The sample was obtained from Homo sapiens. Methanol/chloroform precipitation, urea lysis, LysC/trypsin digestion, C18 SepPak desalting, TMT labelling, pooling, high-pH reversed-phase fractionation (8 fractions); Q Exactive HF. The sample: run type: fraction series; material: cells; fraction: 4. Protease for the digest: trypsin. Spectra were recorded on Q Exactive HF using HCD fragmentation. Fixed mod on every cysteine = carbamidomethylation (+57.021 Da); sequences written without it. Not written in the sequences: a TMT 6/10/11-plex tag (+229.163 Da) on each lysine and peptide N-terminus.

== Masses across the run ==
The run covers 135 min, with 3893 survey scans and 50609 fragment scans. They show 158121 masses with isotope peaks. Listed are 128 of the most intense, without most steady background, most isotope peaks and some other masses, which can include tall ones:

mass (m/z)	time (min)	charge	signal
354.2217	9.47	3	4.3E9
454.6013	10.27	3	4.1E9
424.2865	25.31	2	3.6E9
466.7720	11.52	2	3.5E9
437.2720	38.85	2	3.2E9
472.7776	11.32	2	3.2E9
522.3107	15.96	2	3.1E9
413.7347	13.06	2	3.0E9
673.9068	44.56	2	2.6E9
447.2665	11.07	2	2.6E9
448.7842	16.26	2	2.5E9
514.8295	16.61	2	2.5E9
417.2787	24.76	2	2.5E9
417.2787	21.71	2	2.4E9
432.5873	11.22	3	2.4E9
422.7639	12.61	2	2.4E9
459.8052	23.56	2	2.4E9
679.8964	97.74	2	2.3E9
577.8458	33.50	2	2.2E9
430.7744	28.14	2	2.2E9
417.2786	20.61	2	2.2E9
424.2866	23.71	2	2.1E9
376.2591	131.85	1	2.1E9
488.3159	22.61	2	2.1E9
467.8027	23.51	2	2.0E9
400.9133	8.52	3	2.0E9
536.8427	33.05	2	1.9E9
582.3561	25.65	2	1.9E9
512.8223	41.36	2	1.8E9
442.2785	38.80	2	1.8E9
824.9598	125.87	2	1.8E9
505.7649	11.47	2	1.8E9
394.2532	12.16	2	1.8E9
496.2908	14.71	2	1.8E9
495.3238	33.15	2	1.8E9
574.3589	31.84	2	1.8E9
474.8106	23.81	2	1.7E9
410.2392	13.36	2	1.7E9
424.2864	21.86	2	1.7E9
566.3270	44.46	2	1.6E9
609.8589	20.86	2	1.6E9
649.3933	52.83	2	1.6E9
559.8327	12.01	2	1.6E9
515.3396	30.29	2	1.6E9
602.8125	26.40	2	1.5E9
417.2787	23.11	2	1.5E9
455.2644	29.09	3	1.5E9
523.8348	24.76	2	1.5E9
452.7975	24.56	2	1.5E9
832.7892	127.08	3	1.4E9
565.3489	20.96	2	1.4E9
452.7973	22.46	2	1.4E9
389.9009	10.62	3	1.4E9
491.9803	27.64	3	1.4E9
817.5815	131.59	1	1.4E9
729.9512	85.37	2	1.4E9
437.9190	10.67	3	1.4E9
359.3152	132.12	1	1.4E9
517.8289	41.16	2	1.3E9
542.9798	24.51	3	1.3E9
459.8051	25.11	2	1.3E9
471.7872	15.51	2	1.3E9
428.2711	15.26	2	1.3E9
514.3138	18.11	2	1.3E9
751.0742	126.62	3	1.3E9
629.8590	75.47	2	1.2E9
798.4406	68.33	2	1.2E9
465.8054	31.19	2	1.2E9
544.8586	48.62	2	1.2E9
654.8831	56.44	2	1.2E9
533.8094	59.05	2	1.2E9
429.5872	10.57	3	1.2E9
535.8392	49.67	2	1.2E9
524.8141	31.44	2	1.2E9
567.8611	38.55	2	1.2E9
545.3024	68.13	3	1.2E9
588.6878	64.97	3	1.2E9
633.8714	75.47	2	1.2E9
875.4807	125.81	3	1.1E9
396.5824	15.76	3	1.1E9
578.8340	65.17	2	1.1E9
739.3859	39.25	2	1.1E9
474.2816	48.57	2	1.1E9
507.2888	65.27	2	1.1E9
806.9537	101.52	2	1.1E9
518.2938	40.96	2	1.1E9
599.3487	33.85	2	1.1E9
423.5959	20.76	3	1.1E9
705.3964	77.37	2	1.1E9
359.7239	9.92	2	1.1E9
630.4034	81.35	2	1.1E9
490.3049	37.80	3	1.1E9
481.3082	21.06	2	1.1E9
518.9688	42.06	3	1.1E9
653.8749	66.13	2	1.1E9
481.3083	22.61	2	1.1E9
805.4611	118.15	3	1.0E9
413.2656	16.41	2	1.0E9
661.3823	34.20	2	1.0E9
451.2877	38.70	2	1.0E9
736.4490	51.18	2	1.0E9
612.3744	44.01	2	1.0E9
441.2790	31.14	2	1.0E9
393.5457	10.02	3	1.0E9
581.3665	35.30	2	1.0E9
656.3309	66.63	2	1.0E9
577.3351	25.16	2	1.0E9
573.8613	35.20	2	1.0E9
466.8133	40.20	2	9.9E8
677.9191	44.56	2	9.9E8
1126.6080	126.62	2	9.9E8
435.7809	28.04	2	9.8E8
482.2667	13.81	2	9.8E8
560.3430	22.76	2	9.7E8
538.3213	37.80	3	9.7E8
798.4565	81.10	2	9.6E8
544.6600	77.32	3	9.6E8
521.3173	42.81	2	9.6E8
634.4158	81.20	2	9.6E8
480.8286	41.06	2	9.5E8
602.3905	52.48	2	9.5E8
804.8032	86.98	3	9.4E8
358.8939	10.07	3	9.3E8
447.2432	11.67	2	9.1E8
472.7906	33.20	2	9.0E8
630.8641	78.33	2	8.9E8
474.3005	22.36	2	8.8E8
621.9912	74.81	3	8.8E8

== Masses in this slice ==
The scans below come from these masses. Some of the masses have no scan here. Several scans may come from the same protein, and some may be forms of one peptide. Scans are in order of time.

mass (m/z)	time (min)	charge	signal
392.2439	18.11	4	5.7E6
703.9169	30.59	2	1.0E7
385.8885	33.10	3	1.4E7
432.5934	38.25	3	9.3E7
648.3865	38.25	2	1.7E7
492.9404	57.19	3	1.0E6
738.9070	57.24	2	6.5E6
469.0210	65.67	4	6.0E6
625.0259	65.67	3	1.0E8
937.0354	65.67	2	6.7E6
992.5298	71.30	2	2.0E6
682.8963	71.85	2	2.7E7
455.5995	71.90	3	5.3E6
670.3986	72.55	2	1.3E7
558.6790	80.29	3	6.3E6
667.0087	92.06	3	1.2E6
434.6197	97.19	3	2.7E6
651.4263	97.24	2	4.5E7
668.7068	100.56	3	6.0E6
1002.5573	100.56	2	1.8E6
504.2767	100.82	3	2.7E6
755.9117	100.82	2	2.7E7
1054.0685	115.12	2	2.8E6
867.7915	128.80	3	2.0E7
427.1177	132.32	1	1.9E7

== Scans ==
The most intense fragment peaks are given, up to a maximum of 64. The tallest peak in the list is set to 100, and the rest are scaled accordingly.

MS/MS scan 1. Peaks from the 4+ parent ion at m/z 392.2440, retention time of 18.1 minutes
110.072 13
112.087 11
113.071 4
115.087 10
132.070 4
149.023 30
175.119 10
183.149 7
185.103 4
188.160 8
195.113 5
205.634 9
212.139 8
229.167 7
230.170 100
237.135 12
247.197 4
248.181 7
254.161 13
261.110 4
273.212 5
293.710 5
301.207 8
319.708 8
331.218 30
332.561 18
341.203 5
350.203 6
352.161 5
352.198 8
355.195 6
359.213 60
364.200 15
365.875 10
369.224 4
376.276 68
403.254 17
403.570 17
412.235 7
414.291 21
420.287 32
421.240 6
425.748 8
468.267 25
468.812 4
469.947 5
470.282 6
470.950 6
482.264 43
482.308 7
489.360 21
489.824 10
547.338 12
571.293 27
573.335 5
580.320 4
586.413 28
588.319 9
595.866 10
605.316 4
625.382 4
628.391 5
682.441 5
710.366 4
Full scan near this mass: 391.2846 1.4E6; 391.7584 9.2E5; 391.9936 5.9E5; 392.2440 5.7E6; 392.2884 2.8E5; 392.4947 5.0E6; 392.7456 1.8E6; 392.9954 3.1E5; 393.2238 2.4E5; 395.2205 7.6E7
Fragment annotation: 376.276 [y1]; 489.360 [y2]; 586.413 [y3]; 293.710 [y3++]; 420.287 [y5++]; 332.561 [y6+++]; 403.254 [y8+++]; 359.213 [b1]; 571.293 [b3]; 364.200 [b4++]; 489.824 [y6-NH3++]; 547.338 [y7-NH3++]; 595.866 [y8-NH3++]; 710.366 [b4-NH3]; 355.195 [b4-H2O++]; 482.264 [b6-NH3++]; 331.218 [a1]; 254.161 [internal RP]; 112.087 [immonium R-NH3]; 230.170 [intact tag]
Rank 1: EPDRPRPLK (99%)
Protein: Y+L amino acid transporter 1 (SLC7A7, Q9UM01)

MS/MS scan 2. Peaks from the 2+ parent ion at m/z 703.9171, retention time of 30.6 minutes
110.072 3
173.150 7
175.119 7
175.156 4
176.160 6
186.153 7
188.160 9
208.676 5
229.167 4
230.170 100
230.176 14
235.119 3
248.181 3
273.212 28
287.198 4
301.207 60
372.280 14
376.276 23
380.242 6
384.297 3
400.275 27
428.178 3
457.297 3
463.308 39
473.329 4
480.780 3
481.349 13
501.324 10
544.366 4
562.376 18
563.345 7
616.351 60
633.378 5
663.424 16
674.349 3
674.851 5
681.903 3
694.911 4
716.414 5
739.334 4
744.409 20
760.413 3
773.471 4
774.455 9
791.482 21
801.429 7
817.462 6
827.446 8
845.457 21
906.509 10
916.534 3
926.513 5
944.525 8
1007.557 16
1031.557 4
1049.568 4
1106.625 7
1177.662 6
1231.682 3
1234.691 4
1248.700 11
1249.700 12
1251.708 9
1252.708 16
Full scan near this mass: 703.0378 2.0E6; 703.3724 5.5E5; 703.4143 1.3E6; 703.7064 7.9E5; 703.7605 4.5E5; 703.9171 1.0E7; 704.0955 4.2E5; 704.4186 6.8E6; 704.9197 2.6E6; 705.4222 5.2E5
Fragment annotation: 376.276 [y1]; 463.308 [y2]; 562.376 [y3]; 663.424 [y4]; 791.482 [y5]; 906.509 [y6]; 1007.557 [y7]; 1106.625 [y8]; 301.207 [b1]; 400.275 [b2]; 501.324 [b3]; 616.351 [b4]; 744.409 [b5]; 845.457 [b6]; 944.525 [b7]; 1031.557 [b8]; 544.366 [y3-H2O]; 773.471 [y5-H2O]; 774.455 [y5-NH3]; 827.446 [b6-H2O]; 926.513 [b7-H2O]; 273.212 [a1]; 372.280 [a2]; 473.329 [a3]; 716.414 [a5]; 817.462 [a6]; 916.534 [a7]; 694.911 [precursor-H2O++]; 230.170 [intact tag]
Rank 1: AVTDQTVSK (99%)
Protein: Coilin (COIL, P38432)

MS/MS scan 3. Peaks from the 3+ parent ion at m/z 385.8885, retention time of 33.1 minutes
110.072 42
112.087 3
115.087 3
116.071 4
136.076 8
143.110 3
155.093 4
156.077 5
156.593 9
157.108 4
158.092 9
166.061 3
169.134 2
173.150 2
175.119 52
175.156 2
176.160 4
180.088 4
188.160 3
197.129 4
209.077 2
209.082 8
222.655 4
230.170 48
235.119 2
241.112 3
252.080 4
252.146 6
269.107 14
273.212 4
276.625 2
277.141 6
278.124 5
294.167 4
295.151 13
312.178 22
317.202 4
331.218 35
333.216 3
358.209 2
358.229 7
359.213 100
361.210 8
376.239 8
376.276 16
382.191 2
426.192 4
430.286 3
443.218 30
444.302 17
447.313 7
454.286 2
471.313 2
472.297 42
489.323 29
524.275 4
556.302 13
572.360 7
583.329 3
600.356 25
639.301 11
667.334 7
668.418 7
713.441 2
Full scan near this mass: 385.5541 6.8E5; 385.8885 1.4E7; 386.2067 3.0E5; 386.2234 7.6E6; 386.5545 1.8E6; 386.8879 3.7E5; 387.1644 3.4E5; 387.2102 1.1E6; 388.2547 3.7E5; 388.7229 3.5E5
Fragment annotation: 175.119 [y1]; 312.178 [y2]; 156.593 [y2++]; 443.218 [y3]; 556.302 [y4]; 359.213 [b1]; 472.297 [b2]; 600.356 [b3]; 713.441 [b4]; 157.108 [y1-H2O]; 158.092 [y1-NH3]; 294.167 [y2-H2O]; 295.151 [y2-NH3]; 426.192 [y3-NH3]; 667.334 [y5-NH3]; 454.286 [b2-H2O]; 583.329 [b3-NH3]; 331.218 [a1]; 444.302 [a2]; 572.360 [a3]; 241.112 [internal MH-CO]; 269.107 [internal MH]; 382.191 [internal LMH]; 110.072 [immonium H]; 112.087 [immonium R-NH3]; 230.170 [intact tag]
Rank 1: EIQLMHR (99%)
Protein: LLGL scribble cell polarity complex component 2 (LLGL2, Q6P1M3)

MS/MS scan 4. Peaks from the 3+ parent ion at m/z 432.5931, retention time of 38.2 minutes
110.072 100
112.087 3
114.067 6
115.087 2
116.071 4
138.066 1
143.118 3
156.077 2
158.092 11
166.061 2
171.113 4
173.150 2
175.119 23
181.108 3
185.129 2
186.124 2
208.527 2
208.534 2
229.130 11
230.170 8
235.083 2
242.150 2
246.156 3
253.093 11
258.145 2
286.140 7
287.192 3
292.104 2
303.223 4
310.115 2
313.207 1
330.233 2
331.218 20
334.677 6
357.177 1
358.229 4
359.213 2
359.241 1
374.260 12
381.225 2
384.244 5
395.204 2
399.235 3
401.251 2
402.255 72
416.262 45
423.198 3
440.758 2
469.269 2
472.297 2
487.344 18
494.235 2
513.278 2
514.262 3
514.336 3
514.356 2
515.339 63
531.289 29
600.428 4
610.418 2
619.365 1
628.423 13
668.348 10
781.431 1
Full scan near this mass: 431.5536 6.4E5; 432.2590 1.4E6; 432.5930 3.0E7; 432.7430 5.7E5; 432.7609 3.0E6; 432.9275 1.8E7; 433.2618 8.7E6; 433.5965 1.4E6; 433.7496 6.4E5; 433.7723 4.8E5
Fragment annotation: 175.119 [y1]; 246.156 [y2]; 359.241 [y3]; 416.262 [y4]; 531.289 [y5]; 668.348 [y6]; 334.677 [y6++]; 781.431 [y7]; 331.218 [b1]; 402.255 [b2]; 515.339 [b3]; 628.423 [b4]; 440.758 [b6++]; 469.269 [b7++]; 158.092 [y1-NH3]; 229.130 [y2-NH3]; 399.235 [y4-NH3]; 513.278 [y5-H2O]; 514.262 [y5-NH3]; 384.244 [b2-H2O]; 610.418 [b4-H2O]; 303.223 [a1]; 374.260 [a2]; 487.344 [a3]; 600.428 [a4]; 143.118 [internal GL-CO]; 171.113 [internal GL]; 185.129 [internal AL]; 242.150 [internal GLA]; 253.093 [internal HD]; 286.140 [internal DGL]; 310.115 [internal HDG]; 357.177 [internal DGLA]; 423.198 [internal IHDG]; 110.072 [immonium H]; 112.087 [immonium R-NH3]; 230.170 [intact tag]
Rank 1: TALIHDGLAR (99%)
Protein: Small ribosomal subunit protein eS12 (RPS12, P25398)

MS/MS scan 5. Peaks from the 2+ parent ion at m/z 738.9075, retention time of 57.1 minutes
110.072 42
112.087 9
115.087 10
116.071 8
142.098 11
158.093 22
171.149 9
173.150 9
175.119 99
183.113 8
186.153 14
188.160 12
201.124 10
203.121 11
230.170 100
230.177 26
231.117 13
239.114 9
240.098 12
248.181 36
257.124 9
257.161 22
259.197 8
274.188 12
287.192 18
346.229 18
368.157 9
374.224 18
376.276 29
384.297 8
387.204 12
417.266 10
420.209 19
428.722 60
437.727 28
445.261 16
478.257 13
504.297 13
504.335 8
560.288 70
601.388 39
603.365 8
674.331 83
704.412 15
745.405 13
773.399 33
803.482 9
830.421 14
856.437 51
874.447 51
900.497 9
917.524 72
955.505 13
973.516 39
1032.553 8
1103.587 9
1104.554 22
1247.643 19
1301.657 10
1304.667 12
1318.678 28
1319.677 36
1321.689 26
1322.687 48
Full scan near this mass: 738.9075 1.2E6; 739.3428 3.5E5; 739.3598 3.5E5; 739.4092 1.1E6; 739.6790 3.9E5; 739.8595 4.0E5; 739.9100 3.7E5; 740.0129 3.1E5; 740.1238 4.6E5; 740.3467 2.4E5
Fragment annotation: 175.119 [y1]; 274.188 [y2]; 504.297 [y4]; 603.365 [y5]; 704.412 [y6]; 803.482 [y7]; 917.524 [y8]; 1032.553 [y9]; 1103.587 [y10]; 287.192 [b1]; 374.224 [b2]; 445.261 [b3]; 560.288 [b4]; 674.331 [b5]; 773.399 [b6]; 874.447 [b7]; 973.516 [b8]; 1104.554 [b9]; 158.093 [y1-NH3]; 257.161 [y2-NH3]; 900.497 [y8-NH3]; 856.437 [b7-H2O]; 955.505 [b8-H2O]; 259.197 [a1]; 346.229 [a2]; 417.266 [a3]; 745.405 [a6]; 183.113 [internal VT-H2O]; 201.124 [internal VT]; 203.121 [internal VM-CO]; 231.117 [internal VM]; 112.087 [immonium R-NH3]; 230.170 [intact tag]
Rank 1: GSADNVTVMVVR (99%)
Protein: Integrin-linked kinase-associated serine/threonine phosphatase 2C (ILKAP, Q9H0C8)

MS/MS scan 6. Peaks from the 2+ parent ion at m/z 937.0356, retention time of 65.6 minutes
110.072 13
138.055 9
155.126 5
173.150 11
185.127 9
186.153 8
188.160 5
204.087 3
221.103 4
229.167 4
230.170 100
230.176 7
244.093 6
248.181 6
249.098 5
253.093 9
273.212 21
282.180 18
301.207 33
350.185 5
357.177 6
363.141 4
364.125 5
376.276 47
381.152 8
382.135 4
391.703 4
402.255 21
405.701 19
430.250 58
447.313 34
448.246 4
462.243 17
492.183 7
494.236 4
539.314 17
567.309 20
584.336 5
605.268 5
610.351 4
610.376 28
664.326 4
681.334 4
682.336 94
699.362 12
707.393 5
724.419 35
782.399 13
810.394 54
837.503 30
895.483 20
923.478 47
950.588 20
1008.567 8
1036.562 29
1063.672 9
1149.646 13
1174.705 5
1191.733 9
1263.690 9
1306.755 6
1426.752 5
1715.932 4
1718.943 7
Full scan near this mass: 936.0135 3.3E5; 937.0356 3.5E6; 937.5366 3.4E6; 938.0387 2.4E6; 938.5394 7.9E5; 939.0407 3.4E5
Fragment annotation: 376.276 [y1]; 447.313 [y2]; 610.376 [y3]; 724.419 [y4]; 837.503 [y5]; 950.588 [y6]; 1063.672 [y7]; 1191.733 [y8]; 1306.755 [y9]; 301.207 [b1]; 430.250 [b2]; 567.309 [b3]; 682.336 [b4]; 810.394 [b5]; 923.478 [b6]; 462.243 [b6++]; 1036.562 [b7]; 1149.646 [b8]; 1263.690 [b9]; 1426.752 [b10]; 707.393 [y4-NH3]; 1174.705 [y8-NH3]; 664.326 [b4-H2O]; 273.212 [a1]; 402.255 [a2]; 539.314 [a3]; 782.399 [a5]; 895.483 [a6]; 1008.567 [a7]; 244.093 [internal DQ]; 253.093 [internal HD]; 357.177 [internal DQL]; 364.125 [internal EHD-H2O]; 381.152 [internal HDQ]; 382.135 [internal EHD]; 494.236 [internal HDQL]; 110.072 [immonium H]; 230.170 [intact tag]
Rank 1: AEHDQLLLNYAK (99%)
Protein: Lamin-B1 (LMNB1, P20700)

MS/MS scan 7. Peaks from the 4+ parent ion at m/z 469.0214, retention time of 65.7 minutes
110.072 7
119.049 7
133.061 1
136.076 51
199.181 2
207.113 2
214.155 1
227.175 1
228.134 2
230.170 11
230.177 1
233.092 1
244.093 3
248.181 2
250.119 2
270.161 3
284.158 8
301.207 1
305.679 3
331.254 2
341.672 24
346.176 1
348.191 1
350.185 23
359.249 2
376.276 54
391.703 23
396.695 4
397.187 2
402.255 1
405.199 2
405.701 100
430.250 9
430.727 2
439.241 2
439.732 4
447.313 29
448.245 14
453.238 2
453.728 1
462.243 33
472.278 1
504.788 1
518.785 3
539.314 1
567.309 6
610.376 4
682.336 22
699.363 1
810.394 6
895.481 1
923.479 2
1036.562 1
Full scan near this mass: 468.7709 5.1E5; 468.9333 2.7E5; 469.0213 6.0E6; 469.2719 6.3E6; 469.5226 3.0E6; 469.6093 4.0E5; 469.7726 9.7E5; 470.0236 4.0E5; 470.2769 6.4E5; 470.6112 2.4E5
Same neutral mass as scan 6, at another charge and at about the same time. The peaks in common include scan 6's b4, b5, b6, b6++, b7, y1, y2 and y3.
Fragment annotation: 376.276 [y1]; 447.313 [y2]; 610.376 [y3]; 301.207 [b1]; 430.250 [b2]; 567.309 [b3]; 284.158 [b3++]; 682.336 [b4]; 341.672 [b4++]; 810.394 [b5]; 405.701 [b5++]; 923.479 [b6]; 462.243 [b6++]; 1036.562 [b7]; 518.785 [b7++]; 359.249 [y1-NH3]; 396.695 [b5-H2O++]; 397.187 [b5-NH3++]; 453.238 [b6-H2O++]; 453.728 [b6-NH3++]; 402.255 [a2]; 539.314 [a3]; 895.481 [a6]; 199.181 [internal LL-CO]; 227.175 [internal LL]; 228.134 [internal LN]; 244.093 [internal DQ]; 110.072 [immonium H]; 136.076 [immonium Y]; 230.170 [intact tag]
Rank 1: AEHDQLLLNYAK (99%)
Protein: Lamin-B1 (LMNB1, P20700)

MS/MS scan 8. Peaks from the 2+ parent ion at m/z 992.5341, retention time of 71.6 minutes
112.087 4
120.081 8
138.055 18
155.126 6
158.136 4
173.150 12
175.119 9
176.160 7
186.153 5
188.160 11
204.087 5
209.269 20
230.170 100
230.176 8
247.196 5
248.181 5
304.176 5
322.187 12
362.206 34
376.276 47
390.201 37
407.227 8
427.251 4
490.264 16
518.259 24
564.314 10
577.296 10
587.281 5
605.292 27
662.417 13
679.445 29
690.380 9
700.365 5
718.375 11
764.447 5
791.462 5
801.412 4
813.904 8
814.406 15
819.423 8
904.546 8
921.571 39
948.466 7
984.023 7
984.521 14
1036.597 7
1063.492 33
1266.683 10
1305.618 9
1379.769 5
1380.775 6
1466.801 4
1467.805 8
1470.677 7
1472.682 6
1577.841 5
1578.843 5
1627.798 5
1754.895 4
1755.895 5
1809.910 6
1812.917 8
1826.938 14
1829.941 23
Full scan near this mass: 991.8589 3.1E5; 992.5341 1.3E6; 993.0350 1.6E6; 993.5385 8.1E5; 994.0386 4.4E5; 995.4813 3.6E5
Fragment annotation: 376.276 [y1]; 679.445 [y3]; 921.571 [y5]; 1036.597 [y6]; 1266.683 [y8]; 1379.769 [y9]; 1466.801 [y10]; 390.201 [b1]; 518.259 [b2]; 605.292 [b3]; 718.375 [b4]; 819.423 [b5]; 948.466 [b6]; 1063.492 [b7]; 1305.618 [b9]; 662.417 [y3-NH3]; 791.462 [y4-NH3]; 904.546 [y5-NH3]; 1577.841 [y11-NH3]; 587.281 [b3-H2O]; 700.365 [b4-H2O]; 801.412 [b5-H2O]; 362.206 [a1]; 490.264 [a2]; 577.296 [a3]; 690.380 [a4]; 984.023 [precursor-NH3++]; 304.176 [internal FR]; 112.087 [immonium R-NH3]; 120.081 [immonium F]; 230.170 [intact tag]; 984.521 [precursor-NH3++ isotope]; 1380.775 [y9 isotope]; 1467.805 [y10 isotope]; 1578.843 [y11-NH3 isotope]
Rank 1: CQSLTEDLEFRK (99%)
Protein: Lamin-B1 (LMNB1, P20700)

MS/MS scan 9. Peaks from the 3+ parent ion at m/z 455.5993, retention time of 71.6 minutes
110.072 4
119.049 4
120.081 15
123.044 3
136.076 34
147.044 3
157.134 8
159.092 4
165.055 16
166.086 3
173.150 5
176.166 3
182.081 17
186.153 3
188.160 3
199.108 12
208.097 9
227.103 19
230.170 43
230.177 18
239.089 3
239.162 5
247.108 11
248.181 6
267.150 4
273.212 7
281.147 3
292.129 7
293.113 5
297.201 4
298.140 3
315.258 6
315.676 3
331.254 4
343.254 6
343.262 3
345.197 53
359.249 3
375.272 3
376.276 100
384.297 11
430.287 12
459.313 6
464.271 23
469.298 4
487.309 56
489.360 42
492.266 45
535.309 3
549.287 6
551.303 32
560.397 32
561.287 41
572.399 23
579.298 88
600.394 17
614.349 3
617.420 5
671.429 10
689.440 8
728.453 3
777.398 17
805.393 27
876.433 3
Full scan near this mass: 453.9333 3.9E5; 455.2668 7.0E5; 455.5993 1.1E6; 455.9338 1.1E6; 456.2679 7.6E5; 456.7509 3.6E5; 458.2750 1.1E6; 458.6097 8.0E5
Fragment annotation: 376.276 [y1]; 489.360 [y2]; 560.397 [y3]; 689.440 [y4]; 345.197 [b1]; 492.266 [b2]; 579.298 [b3]; 805.393 [b5]; 876.433 [b6]; 359.249 [y1-NH3]; 671.429 [y4-H2O]; 561.287 [b3-H2O]; 464.271 [a2]; 551.303 [a3]; 777.398 [a5]; 199.108 [internal PE-CO]; 227.103 [internal PE]; 298.140 [internal PEA]; 120.081 [immonium F]; 230.170 [intact tag]
Rank 1: DFSPEALK (99%)
Protein: Eukaryotic translation initiation factor 3 subunit H (EIF3H, O15372)

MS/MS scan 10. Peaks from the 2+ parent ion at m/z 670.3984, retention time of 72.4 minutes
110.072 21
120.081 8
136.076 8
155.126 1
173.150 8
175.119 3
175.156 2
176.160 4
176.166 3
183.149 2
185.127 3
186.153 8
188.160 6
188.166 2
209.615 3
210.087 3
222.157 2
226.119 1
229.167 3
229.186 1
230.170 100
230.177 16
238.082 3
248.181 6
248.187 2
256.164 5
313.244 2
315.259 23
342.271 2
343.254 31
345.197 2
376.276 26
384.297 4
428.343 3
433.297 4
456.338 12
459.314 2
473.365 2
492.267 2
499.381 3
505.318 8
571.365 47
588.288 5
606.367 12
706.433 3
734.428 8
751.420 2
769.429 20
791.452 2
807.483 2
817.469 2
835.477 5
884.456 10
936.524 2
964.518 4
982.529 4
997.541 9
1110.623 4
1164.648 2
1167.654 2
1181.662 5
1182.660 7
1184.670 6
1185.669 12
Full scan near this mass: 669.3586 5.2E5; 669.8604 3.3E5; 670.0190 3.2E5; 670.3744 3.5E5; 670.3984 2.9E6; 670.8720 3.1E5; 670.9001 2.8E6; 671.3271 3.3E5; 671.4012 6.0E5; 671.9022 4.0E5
Fragment annotation: 376.276 [y1]; 505.318 [y2]; 606.367 [y3]; 769.429 [y4]; 884.456 [y5]; 997.541 [y6]; 343.254 [b1]; 456.338 [b2]; 571.365 [b3]; 734.428 [b4]; 835.477 [b5]; 964.518 [b6]; 751.420 [y4-H2O]; 817.469 [b5-H2O]; 315.259 [a1]; 428.343 [a2]; 706.433 [a4]; 807.483 [a5]; 936.524 [a6]; 136.076 [immonium Y]; 230.170 [intact tag]
Rank 1: LLDYTEK (99%)
Protein: Serine/threonine-protein kinase VRK1 (VRK1, Q99986)

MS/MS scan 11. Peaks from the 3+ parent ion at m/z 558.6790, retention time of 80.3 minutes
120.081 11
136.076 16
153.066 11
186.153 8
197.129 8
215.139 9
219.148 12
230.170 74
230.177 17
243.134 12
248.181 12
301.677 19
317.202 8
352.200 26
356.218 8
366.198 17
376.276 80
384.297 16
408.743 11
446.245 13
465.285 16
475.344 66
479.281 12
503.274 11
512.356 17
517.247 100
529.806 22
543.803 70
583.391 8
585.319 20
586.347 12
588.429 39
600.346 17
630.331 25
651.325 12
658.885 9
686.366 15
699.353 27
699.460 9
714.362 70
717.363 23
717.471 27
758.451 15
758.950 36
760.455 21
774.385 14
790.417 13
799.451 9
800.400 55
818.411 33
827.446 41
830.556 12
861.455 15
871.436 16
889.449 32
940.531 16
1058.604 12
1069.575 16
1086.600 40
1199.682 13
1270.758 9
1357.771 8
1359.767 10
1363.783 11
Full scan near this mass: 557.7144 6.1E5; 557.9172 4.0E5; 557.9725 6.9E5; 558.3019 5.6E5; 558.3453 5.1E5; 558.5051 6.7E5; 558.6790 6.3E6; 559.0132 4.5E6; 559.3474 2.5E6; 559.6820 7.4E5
Fragment annotation: 376.276 [y1]; 475.344 [y2]; 588.429 [y3]; 717.471 [y4]; 830.556 [y5]; 317.202 [b1]; 446.245 [b2]; 301.677 [b3++]; 366.198 [b4++]; 479.281 [b6++]; 1086.600 [b7]; 543.803 [b7++]; 1199.682 [b8]; 600.346 [b8++]; 699.460 [y4-H2O]; 585.319 [b3-NH3]; 714.362 [b4-NH3]; 827.446 [b5-NH3]; 940.531 [b6-NH3]; 1069.575 [b7-NH3]; 1058.604 [a7]; 215.139 [internal EL-CO]; 243.134 [internal EL]; 356.218 [internal ELL]; 230.170 [intact tag]
Rank 1: SERELLEIVK (99%)
Protein: S-adenosylmethionine synthase isoform type-2 (MAT2A, P31153)

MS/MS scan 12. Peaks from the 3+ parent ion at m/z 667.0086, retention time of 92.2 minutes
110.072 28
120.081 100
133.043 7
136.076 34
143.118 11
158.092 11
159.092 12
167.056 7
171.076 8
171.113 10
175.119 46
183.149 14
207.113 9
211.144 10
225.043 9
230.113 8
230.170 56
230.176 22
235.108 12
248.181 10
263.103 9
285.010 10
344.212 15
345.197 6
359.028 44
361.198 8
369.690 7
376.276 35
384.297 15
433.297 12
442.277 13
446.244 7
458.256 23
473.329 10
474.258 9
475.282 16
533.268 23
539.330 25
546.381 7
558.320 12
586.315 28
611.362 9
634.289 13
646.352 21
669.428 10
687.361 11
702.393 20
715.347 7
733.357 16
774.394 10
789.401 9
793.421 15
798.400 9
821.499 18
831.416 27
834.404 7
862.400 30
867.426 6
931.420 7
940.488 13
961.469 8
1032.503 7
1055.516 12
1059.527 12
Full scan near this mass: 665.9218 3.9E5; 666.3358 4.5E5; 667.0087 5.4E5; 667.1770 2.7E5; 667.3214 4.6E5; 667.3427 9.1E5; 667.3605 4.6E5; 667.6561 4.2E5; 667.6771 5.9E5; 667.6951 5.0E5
Fragment annotation: 175.119 [y1]; 533.268 [y4]; 646.352 [y5]; 793.421 [y6]; 940.488 [y7]; 1055.516 [y8]; 344.212 [b2]; 458.256 [b3]; 586.315 [b4]; 687.361 [b5]; 774.394 [b6]; 831.416 [b7]; 1059.527 [b9]; 158.092 [y1-NH3]; 558.320 [a4]; 120.081 [immonium F]; 230.170 [intact tag]
Rank 1: GGNQTSGIDFFITQER (99%)
Protein: Nonsense-mediated mRNA decay factor SMG9 (SMG9, Q9H0W8)

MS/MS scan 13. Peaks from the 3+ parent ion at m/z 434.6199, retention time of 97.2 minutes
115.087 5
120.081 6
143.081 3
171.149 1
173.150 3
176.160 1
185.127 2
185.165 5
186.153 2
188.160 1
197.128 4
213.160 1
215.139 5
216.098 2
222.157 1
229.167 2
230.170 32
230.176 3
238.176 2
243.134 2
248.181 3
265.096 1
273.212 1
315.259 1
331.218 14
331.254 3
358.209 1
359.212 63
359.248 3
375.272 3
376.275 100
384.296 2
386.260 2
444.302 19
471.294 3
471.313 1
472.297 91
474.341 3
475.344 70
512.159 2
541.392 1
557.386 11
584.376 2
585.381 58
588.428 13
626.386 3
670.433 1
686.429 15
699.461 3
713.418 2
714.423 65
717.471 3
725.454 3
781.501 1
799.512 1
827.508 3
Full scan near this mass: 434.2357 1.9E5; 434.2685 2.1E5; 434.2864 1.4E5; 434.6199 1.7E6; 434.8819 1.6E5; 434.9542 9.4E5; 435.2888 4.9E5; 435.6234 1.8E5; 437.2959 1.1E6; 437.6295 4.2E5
Against scan 11, this peptide measures about 372.18 Da lighter. Recurring here: that scan's y1, y2, y3 and y4. Moved by the same mass: scan 11's b7 to 714.423 (b4 here), b8 to 827.508 (b5 here).
Fragment annotation: 376.275 [y1]; 475.344 [y2]; 238.176 [y2++]; 588.428 [y3]; 717.471 [y4]; 359.212 [b1]; 472.297 [b2]; 585.381 [b3]; 714.423 [b4]; 827.508 [b5]; 359.248 [y1-NH3]; 699.461 [y4-H2O]; 331.218 [a1]; 444.302 [a2]; 557.386 [a3]; 686.429 [a4]; 799.512 [a5]; 185.165 [internal IV-CO]; 213.160 [internal IV]; 215.139 [internal LE-CO]; 243.134 [internal LE]; 230.170 [intact tag]
Rank 1: ELLEIVK (99%)
Protein: S-adenosylmethionine synthase isoform type-2 (MAT2A, P31153)

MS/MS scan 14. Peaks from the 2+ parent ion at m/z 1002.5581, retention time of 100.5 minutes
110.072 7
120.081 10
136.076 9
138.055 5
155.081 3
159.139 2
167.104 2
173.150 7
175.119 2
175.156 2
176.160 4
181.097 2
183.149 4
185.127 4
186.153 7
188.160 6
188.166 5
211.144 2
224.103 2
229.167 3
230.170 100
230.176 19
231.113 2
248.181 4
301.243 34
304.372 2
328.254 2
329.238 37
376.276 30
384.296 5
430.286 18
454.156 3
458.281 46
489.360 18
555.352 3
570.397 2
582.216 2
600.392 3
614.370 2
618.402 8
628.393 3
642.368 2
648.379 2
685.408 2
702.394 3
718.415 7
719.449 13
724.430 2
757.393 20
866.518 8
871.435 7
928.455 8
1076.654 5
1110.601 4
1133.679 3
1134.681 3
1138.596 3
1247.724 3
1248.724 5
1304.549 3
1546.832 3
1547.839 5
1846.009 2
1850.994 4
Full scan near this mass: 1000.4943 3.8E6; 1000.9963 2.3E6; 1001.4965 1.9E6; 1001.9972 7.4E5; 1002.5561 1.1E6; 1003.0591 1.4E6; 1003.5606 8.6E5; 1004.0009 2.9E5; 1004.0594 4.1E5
Fragment annotation: 376.276 [y1]; 489.360 [y2]; 618.402 [y3]; 719.449 [y4]; 866.518 [y5]; 1076.654 [y7]; 1133.679 [y8]; 1247.724 [y9]; 1546.832 [y12]; 329.238 [b1]; 458.281 [b2]; 642.368 [b4]; 757.393 [b5]; 871.435 [b6]; 928.455 [b7]; 1138.596 [b9]; 600.392 [y3-H2O]; 301.243 [a1]; 430.286 [a2]; 614.370 [a4]; 1110.601 [a9]; 155.081 [internal GP]; 183.149 [internal PL-CO]; 211.144 [internal PL]; 120.081 [immonium F]; 230.170 [intact tag]; 1134.681 [y8 isotope]; 1248.724 [y9 isotope]; 1547.839 [y12 isotope]
Rank 1: VEPSDNGPLFTELK (99%)
Protein: Serine/threonine-protein kinase VRK1 (VRK1, Q99986)

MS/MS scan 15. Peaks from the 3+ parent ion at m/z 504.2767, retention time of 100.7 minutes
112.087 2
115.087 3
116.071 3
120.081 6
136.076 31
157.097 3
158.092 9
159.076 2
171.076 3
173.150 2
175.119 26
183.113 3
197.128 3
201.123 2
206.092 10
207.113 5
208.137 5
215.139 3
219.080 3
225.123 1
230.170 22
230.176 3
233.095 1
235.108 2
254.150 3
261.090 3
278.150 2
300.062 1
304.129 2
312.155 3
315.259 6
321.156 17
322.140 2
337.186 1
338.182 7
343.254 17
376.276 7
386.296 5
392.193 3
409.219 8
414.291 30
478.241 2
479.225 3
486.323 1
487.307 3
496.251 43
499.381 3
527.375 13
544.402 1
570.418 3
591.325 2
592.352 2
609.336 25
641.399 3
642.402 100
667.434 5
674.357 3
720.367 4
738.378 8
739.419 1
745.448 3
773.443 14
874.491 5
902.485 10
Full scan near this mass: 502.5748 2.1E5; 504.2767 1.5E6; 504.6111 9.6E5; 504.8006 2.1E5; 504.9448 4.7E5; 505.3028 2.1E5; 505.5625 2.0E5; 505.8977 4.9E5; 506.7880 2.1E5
Fragment annotation: 175.119 [y1]; 338.182 [y2]; 409.219 [y3]; 496.251 [y4]; 609.336 [y5]; 738.378 [y6]; 343.254 [b1]; 414.291 [b2]; 527.375 [b3]; 642.402 [b4]; 773.443 [b5]; 902.485 [b6]; 158.092 [y1-NH3]; 321.156 [y2-NH3]; 392.193 [y3-NH3]; 478.241 [y4-H2O]; 479.225 [y4-NH3]; 591.325 [y5-H2O]; 720.367 [y6-H2O]; 315.259 [a1]; 386.296 [a2]; 499.381 [a3]; 745.448 [a5]; 874.491 [a6]; 159.076 [internal SA]; 183.113 [internal IS-H2O]; 201.123 [internal IS]; 207.113 [internal AY-CO]; 233.095 [internal ME-CO]; 235.108 [internal AY]; 261.090 [internal ME]; 304.129 [internal SAY-H2O]; 322.140 [internal SAY]; 112.087 [immonium R-NH3]; 136.076 [immonium Y]; 230.170 [intact tag]
Rank 1: LALDMEISAYR (99%)
Protein: Lamin-B1 (LMNB1, P20700)

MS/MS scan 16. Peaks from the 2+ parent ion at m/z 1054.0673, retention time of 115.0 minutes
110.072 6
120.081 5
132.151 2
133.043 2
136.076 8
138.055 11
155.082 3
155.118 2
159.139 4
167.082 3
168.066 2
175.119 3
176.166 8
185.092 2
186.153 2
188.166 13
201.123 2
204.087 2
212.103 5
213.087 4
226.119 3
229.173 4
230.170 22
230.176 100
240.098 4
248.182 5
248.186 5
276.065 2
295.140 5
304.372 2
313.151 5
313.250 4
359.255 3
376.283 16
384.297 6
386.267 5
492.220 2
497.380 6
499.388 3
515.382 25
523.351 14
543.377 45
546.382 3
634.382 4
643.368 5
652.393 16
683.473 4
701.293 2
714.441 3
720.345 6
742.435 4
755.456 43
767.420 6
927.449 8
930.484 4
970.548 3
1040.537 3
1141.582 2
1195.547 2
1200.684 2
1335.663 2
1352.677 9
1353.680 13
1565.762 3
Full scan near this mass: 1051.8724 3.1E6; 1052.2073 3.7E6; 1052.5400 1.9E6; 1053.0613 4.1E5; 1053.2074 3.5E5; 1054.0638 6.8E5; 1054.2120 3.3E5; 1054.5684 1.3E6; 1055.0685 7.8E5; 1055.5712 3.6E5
Fragment annotation: none made
Rank 1: unidentified

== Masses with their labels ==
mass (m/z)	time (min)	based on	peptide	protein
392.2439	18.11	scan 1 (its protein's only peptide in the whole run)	EPDRPRPLK	SLC7A7 (rests on one peptide)
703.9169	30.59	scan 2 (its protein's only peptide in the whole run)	AVTDQTVSK	COIL (rests on one peptide)
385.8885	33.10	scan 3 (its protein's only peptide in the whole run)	EIQLMHR	LLGL2 (rests on one peptide)
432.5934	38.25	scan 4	TALIHDGLAR	RPS12
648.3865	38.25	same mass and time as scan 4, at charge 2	TALIHDGLAR	RPS12
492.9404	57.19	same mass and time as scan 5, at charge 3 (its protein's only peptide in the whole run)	GSADNVTVMVVR	ILKAP (rests on one peptide)
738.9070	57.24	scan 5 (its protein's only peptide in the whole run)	GSADNVTVMVVR	ILKAP (rests on one peptide)
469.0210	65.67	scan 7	AEHDQLLLNYAK	LMNB1
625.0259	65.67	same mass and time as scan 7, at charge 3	AEHDQLLLNYAK	LMNB1
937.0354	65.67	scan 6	AEHDQLLLNYAK	LMNB1
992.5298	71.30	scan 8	CQSLTEDLEFRK	LMNB1
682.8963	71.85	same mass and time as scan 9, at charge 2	DFSPEALK	EIF3H
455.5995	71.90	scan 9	DFSPEALK	EIF3H
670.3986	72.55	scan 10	LLDYTEK	VRK1
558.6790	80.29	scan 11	SERELLEIVK	MAT2A
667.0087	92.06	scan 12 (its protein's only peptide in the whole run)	GGNQTSGIDFFITQER	SMG9 (rests on one peptide)
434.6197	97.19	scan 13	ELLEIVK	MAT2A
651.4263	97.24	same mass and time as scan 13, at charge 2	ELLEIVK	MAT2A
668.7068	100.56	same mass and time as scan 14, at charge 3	VEPSDNGPLFTELK	VRK1
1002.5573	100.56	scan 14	VEPSDNGPLFTELK	VRK1
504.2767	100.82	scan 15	LALDMEISAYR	LMNB1
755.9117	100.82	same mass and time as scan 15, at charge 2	LALDMEISAYR	LMNB1
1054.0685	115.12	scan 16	unassigned	-
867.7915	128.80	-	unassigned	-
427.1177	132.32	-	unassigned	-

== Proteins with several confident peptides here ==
- Scans 6, 7, 8 and 15: 3 peptides of Lamin-B1 (LMNB1, P20700). These scans cover residues 112-123, 198-209 and 368-378 of its 586 residues.
- Scans 10 and 14: 2 peptides of Serine/threonine-protein kinase VRK1 (VRK1, Q99986). These scans cover residues 72-85 and 308-314 of its 396 residues.
- Scans 11 and 13: 2 peptides of S-adenosylmethionine synthase isoform type-2 (MAT2A, P31153). These scans cover residues 341-350 of its 395 residues.